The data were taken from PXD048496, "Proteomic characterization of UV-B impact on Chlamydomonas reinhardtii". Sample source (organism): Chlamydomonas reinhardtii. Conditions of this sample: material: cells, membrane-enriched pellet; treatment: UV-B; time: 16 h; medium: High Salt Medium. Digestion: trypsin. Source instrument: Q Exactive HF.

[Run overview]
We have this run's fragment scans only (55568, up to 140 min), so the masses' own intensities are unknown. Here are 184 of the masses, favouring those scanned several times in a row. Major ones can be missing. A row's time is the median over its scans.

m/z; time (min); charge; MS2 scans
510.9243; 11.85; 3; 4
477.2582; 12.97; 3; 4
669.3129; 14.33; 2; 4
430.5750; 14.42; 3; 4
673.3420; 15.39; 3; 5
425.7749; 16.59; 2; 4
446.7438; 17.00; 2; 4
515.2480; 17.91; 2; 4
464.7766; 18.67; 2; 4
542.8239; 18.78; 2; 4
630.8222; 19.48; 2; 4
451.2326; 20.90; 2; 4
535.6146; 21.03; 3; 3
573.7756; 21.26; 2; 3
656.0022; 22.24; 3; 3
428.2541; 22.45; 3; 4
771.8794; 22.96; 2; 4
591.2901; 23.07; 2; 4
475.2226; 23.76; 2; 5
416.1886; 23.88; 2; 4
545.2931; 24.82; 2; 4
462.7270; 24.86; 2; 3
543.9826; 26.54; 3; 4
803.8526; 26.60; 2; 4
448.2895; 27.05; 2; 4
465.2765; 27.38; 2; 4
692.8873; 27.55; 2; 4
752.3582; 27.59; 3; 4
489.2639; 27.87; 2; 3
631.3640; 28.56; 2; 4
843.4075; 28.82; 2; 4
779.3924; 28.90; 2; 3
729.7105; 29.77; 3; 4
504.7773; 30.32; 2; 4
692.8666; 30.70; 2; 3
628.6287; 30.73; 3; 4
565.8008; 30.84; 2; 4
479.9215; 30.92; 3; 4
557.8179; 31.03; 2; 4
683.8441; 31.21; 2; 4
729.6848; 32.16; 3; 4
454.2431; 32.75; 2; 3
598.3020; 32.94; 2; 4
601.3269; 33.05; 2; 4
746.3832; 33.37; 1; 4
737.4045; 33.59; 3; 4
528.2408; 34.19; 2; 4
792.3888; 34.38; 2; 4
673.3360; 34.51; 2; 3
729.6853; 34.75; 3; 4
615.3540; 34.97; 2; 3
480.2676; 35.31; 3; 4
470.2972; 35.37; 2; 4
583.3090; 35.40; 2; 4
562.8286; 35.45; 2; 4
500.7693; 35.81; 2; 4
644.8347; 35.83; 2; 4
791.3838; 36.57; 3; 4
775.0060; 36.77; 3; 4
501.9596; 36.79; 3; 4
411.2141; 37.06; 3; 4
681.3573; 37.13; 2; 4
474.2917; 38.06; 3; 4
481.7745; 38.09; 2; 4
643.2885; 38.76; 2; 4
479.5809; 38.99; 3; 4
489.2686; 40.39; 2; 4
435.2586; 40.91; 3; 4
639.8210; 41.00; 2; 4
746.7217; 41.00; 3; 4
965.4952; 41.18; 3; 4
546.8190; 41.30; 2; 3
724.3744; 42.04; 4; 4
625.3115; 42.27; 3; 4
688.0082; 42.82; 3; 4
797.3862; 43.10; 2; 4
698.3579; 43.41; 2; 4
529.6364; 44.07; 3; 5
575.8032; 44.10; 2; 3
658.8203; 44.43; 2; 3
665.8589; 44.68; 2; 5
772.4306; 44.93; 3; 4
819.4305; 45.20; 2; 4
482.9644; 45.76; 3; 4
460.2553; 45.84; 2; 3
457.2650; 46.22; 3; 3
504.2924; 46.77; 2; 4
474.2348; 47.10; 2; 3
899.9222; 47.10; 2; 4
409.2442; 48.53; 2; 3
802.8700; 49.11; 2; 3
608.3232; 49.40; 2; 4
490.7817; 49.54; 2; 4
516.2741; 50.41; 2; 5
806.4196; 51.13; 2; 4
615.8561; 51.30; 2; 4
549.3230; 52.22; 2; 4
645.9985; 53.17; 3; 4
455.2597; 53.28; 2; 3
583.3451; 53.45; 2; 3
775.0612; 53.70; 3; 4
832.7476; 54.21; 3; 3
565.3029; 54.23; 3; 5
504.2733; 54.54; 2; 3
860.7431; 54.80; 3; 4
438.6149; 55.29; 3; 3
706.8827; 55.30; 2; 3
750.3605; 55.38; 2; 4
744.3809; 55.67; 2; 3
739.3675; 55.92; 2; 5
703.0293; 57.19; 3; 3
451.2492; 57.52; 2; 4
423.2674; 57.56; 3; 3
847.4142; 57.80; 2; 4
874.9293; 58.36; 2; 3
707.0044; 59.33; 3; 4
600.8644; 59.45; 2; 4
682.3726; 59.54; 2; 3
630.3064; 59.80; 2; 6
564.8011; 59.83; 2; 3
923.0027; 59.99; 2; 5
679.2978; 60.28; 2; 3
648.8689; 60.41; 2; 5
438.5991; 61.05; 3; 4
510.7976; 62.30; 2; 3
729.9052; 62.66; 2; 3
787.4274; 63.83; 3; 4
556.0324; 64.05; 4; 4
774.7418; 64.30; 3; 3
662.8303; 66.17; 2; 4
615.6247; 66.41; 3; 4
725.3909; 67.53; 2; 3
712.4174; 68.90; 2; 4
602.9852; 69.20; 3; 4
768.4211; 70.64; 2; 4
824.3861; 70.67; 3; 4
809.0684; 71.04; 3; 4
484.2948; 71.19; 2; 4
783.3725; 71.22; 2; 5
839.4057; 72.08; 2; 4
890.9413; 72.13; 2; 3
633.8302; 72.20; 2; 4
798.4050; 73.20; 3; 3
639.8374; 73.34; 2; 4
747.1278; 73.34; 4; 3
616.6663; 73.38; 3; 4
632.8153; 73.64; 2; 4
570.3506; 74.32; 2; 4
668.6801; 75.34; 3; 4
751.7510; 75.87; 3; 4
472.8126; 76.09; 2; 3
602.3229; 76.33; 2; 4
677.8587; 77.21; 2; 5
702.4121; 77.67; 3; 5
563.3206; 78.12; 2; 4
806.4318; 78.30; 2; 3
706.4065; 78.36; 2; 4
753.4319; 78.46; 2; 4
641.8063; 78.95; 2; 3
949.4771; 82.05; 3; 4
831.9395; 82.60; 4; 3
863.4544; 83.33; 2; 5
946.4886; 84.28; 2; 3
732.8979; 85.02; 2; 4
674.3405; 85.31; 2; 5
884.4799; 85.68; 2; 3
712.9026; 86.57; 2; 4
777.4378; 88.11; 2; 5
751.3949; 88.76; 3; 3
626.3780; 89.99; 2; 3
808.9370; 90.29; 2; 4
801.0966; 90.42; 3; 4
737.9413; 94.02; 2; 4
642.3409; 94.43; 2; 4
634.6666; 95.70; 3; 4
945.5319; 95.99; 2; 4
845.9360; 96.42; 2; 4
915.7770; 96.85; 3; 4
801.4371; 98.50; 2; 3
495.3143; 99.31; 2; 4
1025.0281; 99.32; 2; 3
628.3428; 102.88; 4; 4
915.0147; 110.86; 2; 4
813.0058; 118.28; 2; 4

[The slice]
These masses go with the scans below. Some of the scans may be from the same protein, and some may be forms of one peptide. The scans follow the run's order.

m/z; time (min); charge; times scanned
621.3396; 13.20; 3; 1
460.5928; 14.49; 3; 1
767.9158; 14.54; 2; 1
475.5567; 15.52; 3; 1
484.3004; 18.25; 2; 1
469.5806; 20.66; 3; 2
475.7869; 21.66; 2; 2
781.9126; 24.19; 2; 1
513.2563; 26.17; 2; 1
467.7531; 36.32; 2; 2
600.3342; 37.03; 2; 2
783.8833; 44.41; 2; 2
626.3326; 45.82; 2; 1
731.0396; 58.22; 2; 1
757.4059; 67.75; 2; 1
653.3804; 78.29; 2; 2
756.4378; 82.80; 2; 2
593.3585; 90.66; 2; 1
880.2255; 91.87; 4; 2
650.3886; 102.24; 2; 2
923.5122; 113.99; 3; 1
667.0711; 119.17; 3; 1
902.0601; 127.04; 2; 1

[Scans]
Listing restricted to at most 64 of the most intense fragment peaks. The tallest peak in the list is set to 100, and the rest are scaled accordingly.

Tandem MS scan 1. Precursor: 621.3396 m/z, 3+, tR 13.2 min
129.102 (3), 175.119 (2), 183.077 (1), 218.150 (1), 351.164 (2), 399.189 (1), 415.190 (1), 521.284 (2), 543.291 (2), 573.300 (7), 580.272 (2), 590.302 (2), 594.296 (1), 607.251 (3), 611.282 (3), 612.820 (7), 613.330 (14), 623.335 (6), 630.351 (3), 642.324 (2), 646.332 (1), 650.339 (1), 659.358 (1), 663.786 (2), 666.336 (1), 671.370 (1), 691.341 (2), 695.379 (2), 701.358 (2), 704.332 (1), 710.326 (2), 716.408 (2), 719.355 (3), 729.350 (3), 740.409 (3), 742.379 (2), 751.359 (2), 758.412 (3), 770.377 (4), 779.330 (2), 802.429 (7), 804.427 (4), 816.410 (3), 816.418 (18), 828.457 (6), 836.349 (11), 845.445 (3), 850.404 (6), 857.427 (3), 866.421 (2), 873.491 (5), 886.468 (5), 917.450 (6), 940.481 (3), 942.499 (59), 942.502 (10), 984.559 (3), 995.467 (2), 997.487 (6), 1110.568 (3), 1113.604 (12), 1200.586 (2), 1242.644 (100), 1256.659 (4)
Rank 1: KAM[+15.9949]TDKIANAGTVVVEAK [very likely, 90%]
Marked peaks: y2 at 218.150 | y9 at 873.491 | b6 at 691.341 | b7 at 804.427 | b15^2+ at 758.412 | y1-H2O at 129.102 | y11-NH3^2+ at 521.284 | b12-H2O at 1200.586 | b13-H2O^2+ at 650.339

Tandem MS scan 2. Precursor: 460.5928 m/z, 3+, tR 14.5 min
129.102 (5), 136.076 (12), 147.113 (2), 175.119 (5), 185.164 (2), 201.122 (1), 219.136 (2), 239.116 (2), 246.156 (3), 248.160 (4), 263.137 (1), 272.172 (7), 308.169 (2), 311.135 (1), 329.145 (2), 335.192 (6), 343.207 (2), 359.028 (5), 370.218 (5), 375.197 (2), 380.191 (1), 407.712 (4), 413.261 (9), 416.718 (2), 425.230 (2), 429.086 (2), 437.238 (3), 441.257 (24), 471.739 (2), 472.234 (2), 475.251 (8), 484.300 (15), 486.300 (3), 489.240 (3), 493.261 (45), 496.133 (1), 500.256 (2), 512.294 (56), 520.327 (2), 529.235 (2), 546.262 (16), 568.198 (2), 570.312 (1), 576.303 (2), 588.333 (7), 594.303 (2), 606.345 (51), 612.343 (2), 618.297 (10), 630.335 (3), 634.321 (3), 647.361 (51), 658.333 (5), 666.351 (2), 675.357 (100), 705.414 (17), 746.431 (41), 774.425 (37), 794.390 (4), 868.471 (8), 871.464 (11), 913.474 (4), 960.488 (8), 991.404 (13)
Rank 1: RVNAAYVIGTSTK [near certain, 99%]
Marked peaks: y1 at 147.113 | y2 at 248.160 | y3 at 335.192 | y5 at 493.261 | y6 at 606.345 | y7 at 705.414 | y8 at 868.471 | b3 at 370.218 | b4 at 441.257 | b5 at 512.294 | b6 at 675.357 | b7 at 774.425 | y1-H2O at 129.102 | y5-H2O at 475.251 | y6-H2O at 588.333 | b6-NH3 at 658.333 | a4 at 413.261 | a5 at 484.300 | a6 at 647.361 | a7 at 746.431 | int(YV) at 263.137 | imm(Y) at 136.076
Likely also present: THIEHITQYGIGNEAR/4 at m/z 460.48, with y1 at 175.119 | b2 at 239.116 | y2 at 246.156 | y3 at 375.197 | y4 at 489.240 | y5 at 546.262 | b5 at 618.297 | b8 at 960.488

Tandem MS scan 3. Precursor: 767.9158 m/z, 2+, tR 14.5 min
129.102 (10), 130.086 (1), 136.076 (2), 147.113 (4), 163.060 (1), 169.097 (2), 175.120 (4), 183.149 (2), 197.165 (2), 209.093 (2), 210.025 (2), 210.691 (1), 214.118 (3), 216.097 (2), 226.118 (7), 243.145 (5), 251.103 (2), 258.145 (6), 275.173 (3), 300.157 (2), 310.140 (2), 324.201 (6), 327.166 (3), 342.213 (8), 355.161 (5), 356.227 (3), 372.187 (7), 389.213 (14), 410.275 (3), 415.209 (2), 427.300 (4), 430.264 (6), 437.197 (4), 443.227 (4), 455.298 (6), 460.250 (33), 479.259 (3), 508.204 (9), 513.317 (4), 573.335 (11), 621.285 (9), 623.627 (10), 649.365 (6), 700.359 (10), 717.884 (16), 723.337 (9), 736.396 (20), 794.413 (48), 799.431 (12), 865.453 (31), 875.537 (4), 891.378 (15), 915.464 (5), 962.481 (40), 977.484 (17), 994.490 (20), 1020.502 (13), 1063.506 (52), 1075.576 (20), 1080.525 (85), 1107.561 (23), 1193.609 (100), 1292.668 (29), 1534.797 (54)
Rank 1: KNVLSQEYIANQK [near certain, 99%]
Marked peaks: y1 at 147.113 | y2 at 275.173 | y3 at 389.213 | y4 at 460.250 | y5 at 573.335 | y6 at 736.396 | y7 at 865.453 | y9 at 1080.525 | y10 at 1193.609 | y11 at 1292.668 | b2 at 243.145 | b3 at 342.213 | b4 at 455.298 | b7 at 799.431 | b8 at 962.481 | b9 at 1075.576 | y1-H2O at 129.102 | y1-NH3 at 130.086 | y2-NH3 at 258.145 | y3-NH3 at 372.187 | y4-NH3 at 443.227 | y9-NH3 at 1063.506 | b2-NH3 at 226.118 | b3-H2O at 324.201 | a4 at 427.300 | int(NV) at 214.118 | int(SQ) at 216.097 | int(SQEY) at 508.204 | imm(Y) at 136.076

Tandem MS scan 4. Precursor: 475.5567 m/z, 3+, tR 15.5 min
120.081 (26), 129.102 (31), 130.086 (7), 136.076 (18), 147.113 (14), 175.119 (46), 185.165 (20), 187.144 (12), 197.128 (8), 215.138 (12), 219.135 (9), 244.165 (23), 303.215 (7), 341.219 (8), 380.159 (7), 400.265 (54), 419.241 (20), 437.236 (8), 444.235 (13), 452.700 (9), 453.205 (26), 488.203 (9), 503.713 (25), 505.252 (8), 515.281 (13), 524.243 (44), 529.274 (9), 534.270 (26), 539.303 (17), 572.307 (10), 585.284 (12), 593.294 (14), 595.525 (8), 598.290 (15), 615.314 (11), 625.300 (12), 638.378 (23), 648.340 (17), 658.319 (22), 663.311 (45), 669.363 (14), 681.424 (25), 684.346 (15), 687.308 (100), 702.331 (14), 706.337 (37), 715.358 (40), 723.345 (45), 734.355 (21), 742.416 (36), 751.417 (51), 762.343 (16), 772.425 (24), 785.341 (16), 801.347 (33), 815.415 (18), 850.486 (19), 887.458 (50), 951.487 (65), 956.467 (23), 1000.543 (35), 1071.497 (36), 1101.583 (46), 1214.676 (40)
Rank 1: [-17.0265]-QEIDRHEDMLR [near certain, 99%]
Marked peaks: y1 at 175.119 | y3 at 419.241 | y4 at 534.270 | y5 at 663.311 | y7 at 956.467 | y8 at 1071.497 | b5 at 625.300 | b6 at 762.343 | b8^2+ at 503.713 | a6 at 734.355
Likely also present: VLLTLDEKDPKR/3 at m/z 476.28, with y2 at 303.215 | y3 at 400.265 | y6 at 772.425 | y7 at 887.458 | y8 at 1000.543 | y9 at 1101.583 | y10 at 1214.676

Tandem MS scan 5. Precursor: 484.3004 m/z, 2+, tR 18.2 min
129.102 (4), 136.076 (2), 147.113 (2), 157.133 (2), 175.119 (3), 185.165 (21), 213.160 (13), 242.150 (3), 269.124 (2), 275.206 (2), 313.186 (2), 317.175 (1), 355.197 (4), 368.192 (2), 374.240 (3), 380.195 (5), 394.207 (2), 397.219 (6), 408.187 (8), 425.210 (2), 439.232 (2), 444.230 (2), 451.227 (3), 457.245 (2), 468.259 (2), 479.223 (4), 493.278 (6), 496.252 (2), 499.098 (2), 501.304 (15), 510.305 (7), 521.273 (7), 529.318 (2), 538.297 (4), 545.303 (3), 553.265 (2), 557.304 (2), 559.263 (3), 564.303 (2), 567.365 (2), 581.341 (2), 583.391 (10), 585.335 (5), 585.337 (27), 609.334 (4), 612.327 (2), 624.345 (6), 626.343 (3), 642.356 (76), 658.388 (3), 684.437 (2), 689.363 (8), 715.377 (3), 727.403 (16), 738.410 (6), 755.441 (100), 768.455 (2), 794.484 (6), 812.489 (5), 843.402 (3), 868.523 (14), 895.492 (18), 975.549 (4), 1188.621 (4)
Rank 1: VLLGPNGVAK [near certain, 99%]
Marked peaks: y1 at 147.113 | y4 at 374.240 | y6 at 585.335 | y7 at 642.356 | y8 at 755.441 | y9 at 868.523 | b2 at 213.160 | y1-H2O at 129.102 | y8-NH3 at 738.410 | a2 at 185.165 | int(GPN) at 269.124 | int(PNGV) at 368.192 | int(PNGVA) at 439.232

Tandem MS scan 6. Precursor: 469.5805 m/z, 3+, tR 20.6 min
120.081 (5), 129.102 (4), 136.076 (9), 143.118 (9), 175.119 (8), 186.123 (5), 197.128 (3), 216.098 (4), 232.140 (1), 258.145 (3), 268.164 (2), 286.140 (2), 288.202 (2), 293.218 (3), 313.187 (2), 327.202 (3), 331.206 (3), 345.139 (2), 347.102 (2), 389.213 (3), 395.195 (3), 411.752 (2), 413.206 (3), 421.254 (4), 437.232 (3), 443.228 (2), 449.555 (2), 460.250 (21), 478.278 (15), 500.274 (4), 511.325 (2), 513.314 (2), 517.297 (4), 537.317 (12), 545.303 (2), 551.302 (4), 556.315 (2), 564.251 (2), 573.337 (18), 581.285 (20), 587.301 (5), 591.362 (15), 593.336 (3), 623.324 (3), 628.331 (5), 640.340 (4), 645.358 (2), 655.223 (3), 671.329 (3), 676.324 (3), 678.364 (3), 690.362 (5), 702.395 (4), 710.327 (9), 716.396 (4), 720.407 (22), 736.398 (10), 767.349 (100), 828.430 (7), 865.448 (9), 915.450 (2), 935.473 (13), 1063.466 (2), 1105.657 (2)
Against scan 3, this peptide measures about 128.10 Da lighter. Recurring here: that scan's y3, y4, y5, y6 and y7. Moved by the same mass: scan 3's b4 to 327.202 (b3 here), b7 to 671.329 (b6 here).
Rank 1: NVLSQEYIANQK [near certain, 99%]
Marked peaks: y3 at 389.213 | y4 at 460.250 | y5 at 573.337 | y6 at 736.398 | y7 at 865.448 | b3 at 327.202 | b6 at 671.329 | y1-H2O at 129.102 | y2-NH3 at 258.145 | y4-NH3 at 443.228 | a2 at 186.123 | int(SQE) at 345.139 | imm(Y) at 136.076
Likely also present: GIGEC[+57.0215]FVR/2 at m/z 469.23, with y1 at 175.119 | y3 at 421.254 | y4 at 581.285 | y5 at 710.327 | y6 at 767.349

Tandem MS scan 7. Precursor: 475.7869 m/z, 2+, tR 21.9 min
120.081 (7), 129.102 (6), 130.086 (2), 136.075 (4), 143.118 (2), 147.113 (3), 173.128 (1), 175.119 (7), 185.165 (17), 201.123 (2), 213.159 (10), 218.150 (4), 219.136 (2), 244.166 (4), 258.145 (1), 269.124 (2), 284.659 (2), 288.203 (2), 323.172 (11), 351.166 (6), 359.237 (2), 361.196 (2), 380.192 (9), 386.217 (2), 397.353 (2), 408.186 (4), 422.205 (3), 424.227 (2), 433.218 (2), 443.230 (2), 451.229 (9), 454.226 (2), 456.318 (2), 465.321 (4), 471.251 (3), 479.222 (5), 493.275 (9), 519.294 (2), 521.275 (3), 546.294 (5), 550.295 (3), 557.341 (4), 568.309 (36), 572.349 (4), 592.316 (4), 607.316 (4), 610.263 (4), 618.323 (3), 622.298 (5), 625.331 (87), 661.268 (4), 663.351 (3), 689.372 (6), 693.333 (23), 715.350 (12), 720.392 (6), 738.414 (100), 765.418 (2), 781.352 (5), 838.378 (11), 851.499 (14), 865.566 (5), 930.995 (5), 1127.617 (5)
Relative to scan 5, the neutral mass is about 17.03 Da lighter. The peaks in common include that scan's b2 and y1. Shifted by that mass: that scan's y6 to 568.309, y7 to 625.331, y8 to 738.414, y9 to 851.499.
Rank 1: VLLGPN[-17.0265]GVAK [likely, 70%]
Marked peaks: y1 at 147.113 | y2 at 218.150 | y6 at 568.309 | y6^2+ at 284.659 | y7 at 625.331 | y8 at 738.414 | y9 at 851.499 | b2 at 213.159 | y1-H2O at 129.102 | y1-NH3 at 130.086 | y2-NH3 at 201.123 | y5-NH3 at 454.226 | y8-NH3^2+ at 361.196 | a2 at 185.165 | int(PN[-17.0265]GV) at 351.166 | int(PN[-17.0265]GVA) at 422.205

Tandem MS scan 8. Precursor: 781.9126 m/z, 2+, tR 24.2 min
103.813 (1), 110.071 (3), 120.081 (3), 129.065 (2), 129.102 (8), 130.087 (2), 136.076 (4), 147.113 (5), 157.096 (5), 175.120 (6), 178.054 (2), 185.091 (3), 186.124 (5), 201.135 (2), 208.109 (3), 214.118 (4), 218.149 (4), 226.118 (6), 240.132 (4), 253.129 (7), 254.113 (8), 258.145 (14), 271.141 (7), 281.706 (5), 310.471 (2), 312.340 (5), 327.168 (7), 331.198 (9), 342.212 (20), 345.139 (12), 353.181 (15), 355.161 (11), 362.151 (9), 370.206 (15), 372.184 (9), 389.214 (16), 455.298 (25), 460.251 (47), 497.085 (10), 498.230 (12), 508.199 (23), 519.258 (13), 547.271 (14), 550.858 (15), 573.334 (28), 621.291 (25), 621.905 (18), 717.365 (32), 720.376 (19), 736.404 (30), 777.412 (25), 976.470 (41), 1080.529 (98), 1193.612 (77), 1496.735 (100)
Against scan 3, this peptide measures about 27.99 Da heavier. Shared peaks include scan 3's y1, y3, y4, y5, y6, y9 and y10. Moved by the same mass: scan 3's b2 to 271.141, b3 to 370.206.
Rank 1: [+27.9949]-KNVLSQEYIANQK [very likely, 85%] / K[+27.9949]NVLSQEYIANQK [long shot, 5%]
Same sequence; the site is what is uncertain.
Marked peaks (top candidate): y1 at 147.113 | y3 at 389.214 | y4 at 460.251 | y5 at 573.334 | y6 at 736.404 | y9 at 1080.529 | y10 at 1193.612 | b1 at 157.096 | b2 at 271.141 | b3 at 370.206 | y1-NH3 at 130.087 | y2-NH3 at 258.145 | y3-NH3 at 372.184 | y8-NH3 at 976.470 | b2-H2O at 253.129 | b2-NH3 at 254.113 | b3-NH3 at 353.181 | a1 at 129.102 | a3 at 342.212 | int(NV-CO) at 186.124 | int(NV) at 214.118 | int(SQE) at 345.139 | int(SQEY) at 508.199 | imm(Y) at 136.076

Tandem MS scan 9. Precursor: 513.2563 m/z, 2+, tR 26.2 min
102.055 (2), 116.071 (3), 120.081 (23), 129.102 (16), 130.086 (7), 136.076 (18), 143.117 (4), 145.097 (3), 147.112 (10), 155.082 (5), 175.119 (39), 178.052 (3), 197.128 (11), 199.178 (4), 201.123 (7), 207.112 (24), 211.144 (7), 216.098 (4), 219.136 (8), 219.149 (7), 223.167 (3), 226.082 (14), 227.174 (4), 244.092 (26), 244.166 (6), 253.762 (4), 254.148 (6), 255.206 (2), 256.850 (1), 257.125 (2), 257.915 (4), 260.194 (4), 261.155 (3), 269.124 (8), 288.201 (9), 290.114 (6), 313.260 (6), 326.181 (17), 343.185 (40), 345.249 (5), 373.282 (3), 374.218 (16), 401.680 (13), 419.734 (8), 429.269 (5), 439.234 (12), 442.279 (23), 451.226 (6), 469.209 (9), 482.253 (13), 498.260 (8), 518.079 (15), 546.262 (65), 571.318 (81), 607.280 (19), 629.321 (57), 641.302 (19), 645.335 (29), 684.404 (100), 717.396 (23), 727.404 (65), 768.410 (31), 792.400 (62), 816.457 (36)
Rank 1: unknown

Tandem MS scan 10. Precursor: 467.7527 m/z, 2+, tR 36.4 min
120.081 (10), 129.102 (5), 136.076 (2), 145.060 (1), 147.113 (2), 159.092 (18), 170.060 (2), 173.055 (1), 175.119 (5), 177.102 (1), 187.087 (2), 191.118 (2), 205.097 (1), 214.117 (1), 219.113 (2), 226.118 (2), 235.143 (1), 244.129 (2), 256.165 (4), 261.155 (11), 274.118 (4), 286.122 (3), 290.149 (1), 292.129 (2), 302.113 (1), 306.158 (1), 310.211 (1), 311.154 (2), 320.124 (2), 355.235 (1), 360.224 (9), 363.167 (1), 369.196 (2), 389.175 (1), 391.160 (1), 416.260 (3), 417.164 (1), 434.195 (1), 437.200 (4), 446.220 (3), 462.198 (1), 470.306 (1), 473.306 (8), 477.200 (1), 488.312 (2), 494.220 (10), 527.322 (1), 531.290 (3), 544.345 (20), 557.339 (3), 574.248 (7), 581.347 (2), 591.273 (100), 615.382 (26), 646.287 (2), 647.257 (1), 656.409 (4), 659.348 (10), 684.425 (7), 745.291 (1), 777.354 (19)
Rank 1: DGFAAPTKK [near certain, 99%]
Marked peaks: y1 at 147.113 | y4 at 473.306 | y5 at 544.345 | y6 at 615.382 | b2 at 173.055 | b3 at 320.124 | b4 at 391.160 | b5 at 462.198 | y1-H2O at 129.102 | y5-NH3 at 527.322 | b3-H2O at 302.113 | a2 at 145.060 | a3 at 292.129 | a4 at 363.167 | int(FAA) at 290.149 | imm(F) at 120.081

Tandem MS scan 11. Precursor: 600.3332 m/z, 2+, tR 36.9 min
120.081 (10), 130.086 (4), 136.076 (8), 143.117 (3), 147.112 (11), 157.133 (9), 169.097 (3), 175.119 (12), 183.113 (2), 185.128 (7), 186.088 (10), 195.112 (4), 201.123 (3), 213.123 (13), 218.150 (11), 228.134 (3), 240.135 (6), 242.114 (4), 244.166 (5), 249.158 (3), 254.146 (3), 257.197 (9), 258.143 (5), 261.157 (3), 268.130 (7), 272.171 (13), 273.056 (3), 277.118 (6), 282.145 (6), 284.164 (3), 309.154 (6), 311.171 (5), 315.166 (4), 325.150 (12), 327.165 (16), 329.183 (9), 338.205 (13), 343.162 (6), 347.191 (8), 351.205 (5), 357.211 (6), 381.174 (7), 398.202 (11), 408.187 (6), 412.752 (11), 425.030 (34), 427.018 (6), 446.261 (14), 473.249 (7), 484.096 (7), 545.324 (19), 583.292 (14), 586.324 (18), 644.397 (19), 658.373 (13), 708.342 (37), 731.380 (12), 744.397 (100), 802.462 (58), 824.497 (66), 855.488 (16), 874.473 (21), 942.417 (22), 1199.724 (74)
Rank 1: [+27.9949]-IANAGTVVVEAK [likely, 80%]
Marked peaks: y1 at 147.112 | y2 at 218.150 | y3 at 347.191 | y4 at 446.261 | y5 at 545.324 | y6 at 644.397 | y8 at 802.462 | b2 at 213.123 | b3 at 327.165 | b4 at 398.202 | y1-NH3 at 130.086 | y2-NH3 at 201.123 | y3-H2O at 329.183 | y9-H2O at 855.488 | b2-H2O at 195.112 | b3-H2O at 309.154 | b4-NH3 at 381.174 | a2 at 185.128 | int(GTV-H2O) at 240.135 | int(GTV) at 258.143 | int(GTVV) at 357.211

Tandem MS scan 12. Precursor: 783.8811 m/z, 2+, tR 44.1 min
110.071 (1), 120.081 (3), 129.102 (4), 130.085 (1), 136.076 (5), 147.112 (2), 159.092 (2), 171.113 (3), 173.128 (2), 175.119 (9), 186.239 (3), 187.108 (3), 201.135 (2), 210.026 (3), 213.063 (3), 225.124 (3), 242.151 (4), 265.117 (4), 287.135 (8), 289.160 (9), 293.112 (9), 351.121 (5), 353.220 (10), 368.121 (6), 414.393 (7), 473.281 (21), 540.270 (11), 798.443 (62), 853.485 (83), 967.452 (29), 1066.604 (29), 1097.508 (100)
Rank 1: unknown

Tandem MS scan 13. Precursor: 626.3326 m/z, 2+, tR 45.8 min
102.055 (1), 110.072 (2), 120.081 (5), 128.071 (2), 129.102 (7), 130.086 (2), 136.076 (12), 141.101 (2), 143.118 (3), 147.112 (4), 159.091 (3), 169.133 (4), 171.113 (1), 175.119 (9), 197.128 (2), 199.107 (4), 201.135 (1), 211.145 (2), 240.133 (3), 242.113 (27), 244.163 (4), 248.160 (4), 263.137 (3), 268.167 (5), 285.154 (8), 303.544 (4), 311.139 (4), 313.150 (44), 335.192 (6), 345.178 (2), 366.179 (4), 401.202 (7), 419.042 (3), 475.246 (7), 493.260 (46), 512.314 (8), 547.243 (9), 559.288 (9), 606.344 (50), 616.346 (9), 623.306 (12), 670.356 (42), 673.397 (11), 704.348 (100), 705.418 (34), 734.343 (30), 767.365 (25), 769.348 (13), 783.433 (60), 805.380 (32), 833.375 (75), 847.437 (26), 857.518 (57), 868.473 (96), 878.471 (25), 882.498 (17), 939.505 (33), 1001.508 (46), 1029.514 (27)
Against scan 2, this peptide measures about 128.11 Da lighter. The peaks in common include scan 2's y1, y2, y3, y5, y6, y7 and y8. Shifted by that mass: that scan's b3 to 242.113 (b2 here), b4 to 313.150 (b3 here), b6 to 547.243 (b5 here).
Rank 1: [+27.9949]-VNAAYVIGTSTK [very likely, 90%]
Marked peaks: y1 at 147.112 | y2 at 248.160 | y3 at 335.192 | y5 at 493.260 | y6 at 606.344 | y7 at 705.418 | y8 at 868.473 | y9 at 939.505 | b1 at 128.071 | b2 at 242.113 | b3 at 313.150 | b5 at 547.243 | y1-H2O at 129.102 | y1-NH3 at 130.086 | y5-H2O at 475.246 | b4-H2O at 366.179 | a3 at 285.154 | imm(Y) at 136.076

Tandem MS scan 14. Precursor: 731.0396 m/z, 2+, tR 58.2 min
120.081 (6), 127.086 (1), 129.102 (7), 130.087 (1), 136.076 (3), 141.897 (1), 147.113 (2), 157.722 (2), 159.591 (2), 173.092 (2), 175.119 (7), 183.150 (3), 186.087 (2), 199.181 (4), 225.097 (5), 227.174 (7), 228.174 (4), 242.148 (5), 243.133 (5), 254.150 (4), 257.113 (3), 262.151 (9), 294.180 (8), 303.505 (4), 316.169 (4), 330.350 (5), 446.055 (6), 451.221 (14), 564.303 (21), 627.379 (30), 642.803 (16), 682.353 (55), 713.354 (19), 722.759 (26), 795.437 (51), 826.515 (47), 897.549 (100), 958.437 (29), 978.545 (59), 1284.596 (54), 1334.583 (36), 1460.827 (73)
Rank 1: no confident match

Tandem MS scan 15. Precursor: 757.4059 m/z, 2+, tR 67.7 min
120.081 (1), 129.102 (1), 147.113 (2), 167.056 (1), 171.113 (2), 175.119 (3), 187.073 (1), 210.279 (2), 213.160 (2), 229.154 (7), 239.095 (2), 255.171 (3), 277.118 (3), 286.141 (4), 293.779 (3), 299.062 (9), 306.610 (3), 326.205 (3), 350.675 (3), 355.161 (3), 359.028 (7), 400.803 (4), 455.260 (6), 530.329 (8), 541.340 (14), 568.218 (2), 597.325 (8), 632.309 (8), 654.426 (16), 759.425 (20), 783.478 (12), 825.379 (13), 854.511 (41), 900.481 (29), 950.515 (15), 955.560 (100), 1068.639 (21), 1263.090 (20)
Rank 1: LGDC[+57.0215]LTAELPGVLR [near certain, 99%]
Marked peaks: y1 at 175.119 | y5 at 541.340 | y6 at 654.426 | y7 at 783.478 | y8 at 854.511 | y9 at 955.560 | y10 at 1068.639 | b2 at 171.113 | b3 at 286.141 | int(VL) at 213.160

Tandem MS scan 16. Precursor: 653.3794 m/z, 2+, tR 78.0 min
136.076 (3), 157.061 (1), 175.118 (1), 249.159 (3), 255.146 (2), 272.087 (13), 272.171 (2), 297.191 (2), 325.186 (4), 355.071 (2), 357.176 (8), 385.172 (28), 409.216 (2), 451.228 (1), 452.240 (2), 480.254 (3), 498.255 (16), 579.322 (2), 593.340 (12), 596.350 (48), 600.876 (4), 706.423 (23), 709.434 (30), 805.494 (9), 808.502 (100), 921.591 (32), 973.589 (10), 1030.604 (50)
Rank 1: [+27.9949]-GADLIVIPAGVPR [very likely, 85%]
Marked peaks: y1 at 175.118 | y2 at 272.171 | y6 at 596.350 | y7 at 709.434 | y8 at 808.502 | y9 at 921.591 | b2 at 157.061 | b3 at 272.087 | b4 at 385.172 | b5 at 498.255 | y2-NH3 at 255.146 | a4 at 357.176 | int(PAGV) at 325.186

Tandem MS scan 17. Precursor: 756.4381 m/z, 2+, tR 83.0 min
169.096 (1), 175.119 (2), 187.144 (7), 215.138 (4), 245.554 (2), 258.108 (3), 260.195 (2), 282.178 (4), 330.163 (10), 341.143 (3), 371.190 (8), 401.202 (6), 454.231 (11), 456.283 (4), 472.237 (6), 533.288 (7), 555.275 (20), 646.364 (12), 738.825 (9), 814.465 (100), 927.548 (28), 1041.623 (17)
Rank 1: TLDAALLPALSADLK [near certain, 99%]
Marked peaks: y2 at 260.195 | y5 at 533.288 | y8 at 814.465 | y9 at 927.548 | b2 at 215.138 | b3 at 330.163 | b4 at 401.202 | b5 at 472.237 | b5-H2O at 454.231 | a2 at 187.144 | int(PA) at 169.096 | int(DAA) at 258.108 | int(LPA) at 282.178 | int(LDAA) at 371.190 | int(PALSAD) at 555.275

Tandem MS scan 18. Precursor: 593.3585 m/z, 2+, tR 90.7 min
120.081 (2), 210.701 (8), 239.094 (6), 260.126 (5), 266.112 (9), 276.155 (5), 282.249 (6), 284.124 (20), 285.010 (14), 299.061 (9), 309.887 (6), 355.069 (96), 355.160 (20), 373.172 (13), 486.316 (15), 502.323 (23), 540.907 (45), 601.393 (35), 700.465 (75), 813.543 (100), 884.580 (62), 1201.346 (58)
Rank 1: [+42.0106]-ASTAIVVILEK [near certain, 99%]
Marked peaks: y2 at 276.155 | y4 at 502.323 | y5 at 601.393 | y6 at 700.465 | y7 at 813.543 | y8 at 884.580 | b4 at 373.172 | b3-H2O at 284.124 | b4-H2O at 355.160 | int(STA) at 260.126

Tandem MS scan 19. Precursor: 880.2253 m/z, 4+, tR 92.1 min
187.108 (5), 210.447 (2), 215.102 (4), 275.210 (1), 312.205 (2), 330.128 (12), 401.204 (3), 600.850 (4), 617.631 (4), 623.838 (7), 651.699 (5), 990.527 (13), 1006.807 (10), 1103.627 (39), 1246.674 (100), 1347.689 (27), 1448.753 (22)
Rank 1: DVDVPVIGGHAGSTILPLLSQTTPPVTFTEAEKK [toss-up, 60%]
Marked peaks: y2 at 275.210 | y11 at 1246.674 | y11^2+ at 623.838 | y12 at 1347.689 | y13 at 1448.753 | b2 at 215.102 | b3 at 330.128 | a2 at 187.108

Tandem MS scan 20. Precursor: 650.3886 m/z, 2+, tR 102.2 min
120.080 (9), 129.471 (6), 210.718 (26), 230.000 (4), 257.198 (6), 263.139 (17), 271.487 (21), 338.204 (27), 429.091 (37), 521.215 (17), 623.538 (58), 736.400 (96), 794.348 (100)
Rank 1: [-17.0265]-QLLLLYAQGVAK [toss-up, 60%]
Marked peaks: y7 at 736.400 | b3 at 338.204

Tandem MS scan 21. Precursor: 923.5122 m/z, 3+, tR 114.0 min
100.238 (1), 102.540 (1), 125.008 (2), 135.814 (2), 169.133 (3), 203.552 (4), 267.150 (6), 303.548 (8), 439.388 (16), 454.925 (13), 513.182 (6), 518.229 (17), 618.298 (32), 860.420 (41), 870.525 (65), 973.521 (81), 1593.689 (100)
Rank 1: [+27.9949]-HAPNAVLEIITNPVNSTVPIAVETLK [long shot, 35%]
Marked peaks: y8 at 870.525 | b6 at 618.298 | b8 at 860.420 | b9 at 973.521

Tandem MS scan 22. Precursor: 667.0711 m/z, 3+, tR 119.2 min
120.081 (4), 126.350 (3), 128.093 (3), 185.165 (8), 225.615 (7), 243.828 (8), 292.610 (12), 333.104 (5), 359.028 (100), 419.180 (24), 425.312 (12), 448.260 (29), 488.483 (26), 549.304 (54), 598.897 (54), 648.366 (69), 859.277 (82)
Rank 1: VIFLGQLPSGLLLVTGPFK [toss-up, 60%]
Marked peaks: y4 at 448.260 | y5 at 549.304 | y6 at 648.366 | a2 at 185.165 | imm(F) at 120.081

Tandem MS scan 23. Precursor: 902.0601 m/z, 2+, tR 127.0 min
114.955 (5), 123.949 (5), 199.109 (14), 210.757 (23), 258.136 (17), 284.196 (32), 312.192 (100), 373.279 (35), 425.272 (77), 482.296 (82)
Rank 1: [+27.9949]-VALLGAAGGIGQPLALLLK [toss-up, 40%]
Marked peaks: y3 at 373.279 | b2 at 199.109 | b3 at 312.192 | b4 at 425.272 | b5 at 482.296 | a3 at 284.196

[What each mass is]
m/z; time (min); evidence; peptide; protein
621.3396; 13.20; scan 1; KAM[+15.9949]TDKIANAGTVVVEAK; MDH2
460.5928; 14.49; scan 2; RVNAAYVIGTSTK; Uncharacterized protein (A8HP90)
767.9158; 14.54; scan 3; KNVLSQEYIANQK; Uncharacterized protein (A8HP90)
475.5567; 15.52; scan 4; [-17.0265]-QEIDRHEDMLR; TATA-binding protein interacting (TIP20) domain-containing protein (A0A2K3DXH4)
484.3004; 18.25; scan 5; VLLGPNGVAK; MDH2
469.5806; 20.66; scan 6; NVLSQEYIANQK; Uncharacterized protein (A8HP90)
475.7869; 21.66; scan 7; VLLGPN[-17.0265]GVAK (uncertain); MDH2, if the peptide is right
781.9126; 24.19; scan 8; [+27.9949]-KNVLSQEYIANQK (site uncertain); Uncharacterized protein (A8HP90)
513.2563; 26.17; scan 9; unlabelled; -
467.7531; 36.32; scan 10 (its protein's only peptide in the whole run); DGFAAPTKK; Ion transport domain-containing protein (A0A2K3D845) (rests on one peptide)
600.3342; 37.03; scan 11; [+27.9949]-IANAGTVVVEAK (uncertain); MDH2, if the peptide is right
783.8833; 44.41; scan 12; unlabelled; -
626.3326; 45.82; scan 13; [+27.9949]-VNAAYVIGTSTK; Uncharacterized protein (A8HP90)
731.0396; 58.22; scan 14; unlabelled; -
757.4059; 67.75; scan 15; LGDC[+57.0215]LTAELPGVLR; TATA-binding protein interacting (TIP20) domain-containing protein (A0A2K3DXH4)
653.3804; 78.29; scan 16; [+27.9949]-GADLIVIPAGVPR; MDH2
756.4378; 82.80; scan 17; TLDAALLPALSADLK; Uncharacterized protein (A8HP90)
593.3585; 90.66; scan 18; [+42.0106]-ASTAIVVILEK; TATA-binding protein interacting (TIP20) domain-containing protein (A0A2K3DXH4)
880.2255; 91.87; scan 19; DVDVPVIGGHAGSTILPLLSQTTPPVTFTEAEKK (uncertain); MDH2, if the peptide is right
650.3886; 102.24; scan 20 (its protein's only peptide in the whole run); [-17.0265]-QLLLLYAQGVAK (uncertain); COP9 signalosome complex subunit 4 (A0A2K3D8I1), if the peptide is right (rests on one peptide)
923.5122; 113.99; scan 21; [+27.9949]-HAPNAVLEIITNPVNSTVPIAVETLK (only a guess); MDH2, if the peptide is right
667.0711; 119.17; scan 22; VIFLGQLPSGLLLVTGPFK (uncertain); Uncharacterized protein (A8HP90), if the peptide is right
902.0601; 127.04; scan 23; [+27.9949]-VALLGAAGGIGQPLALLLK (only a guess); MDH2, if the peptide is right

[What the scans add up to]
- Scans 1, 5 and 16: 3 peptides of malate dehydrogenase (MDH2, P93106). These scans cover residues 104-116, 236-253 and 305-314 of its 355 residues. Scans 7, 11, 19, 21 and 23 may belong here too.
- Scans 2, 3, 6, 8, 13 and 17: 5 peptides of Uncharacterized protein (CHLRE_01g011000v5, A8HP90). These scans cover residues 125-137 and 176-203 of its 223 residues. Scan 22 may belong here too.
- Scans 4, 15 and 18: 3 peptides of TATA-binding protein interacting (TIP20) domain-containing protein (CHLRE_03g177053v5, A0A2K3DXH4). These scans cover residues 2-12, 652-665 and 1273-1283 of its 1343 residues.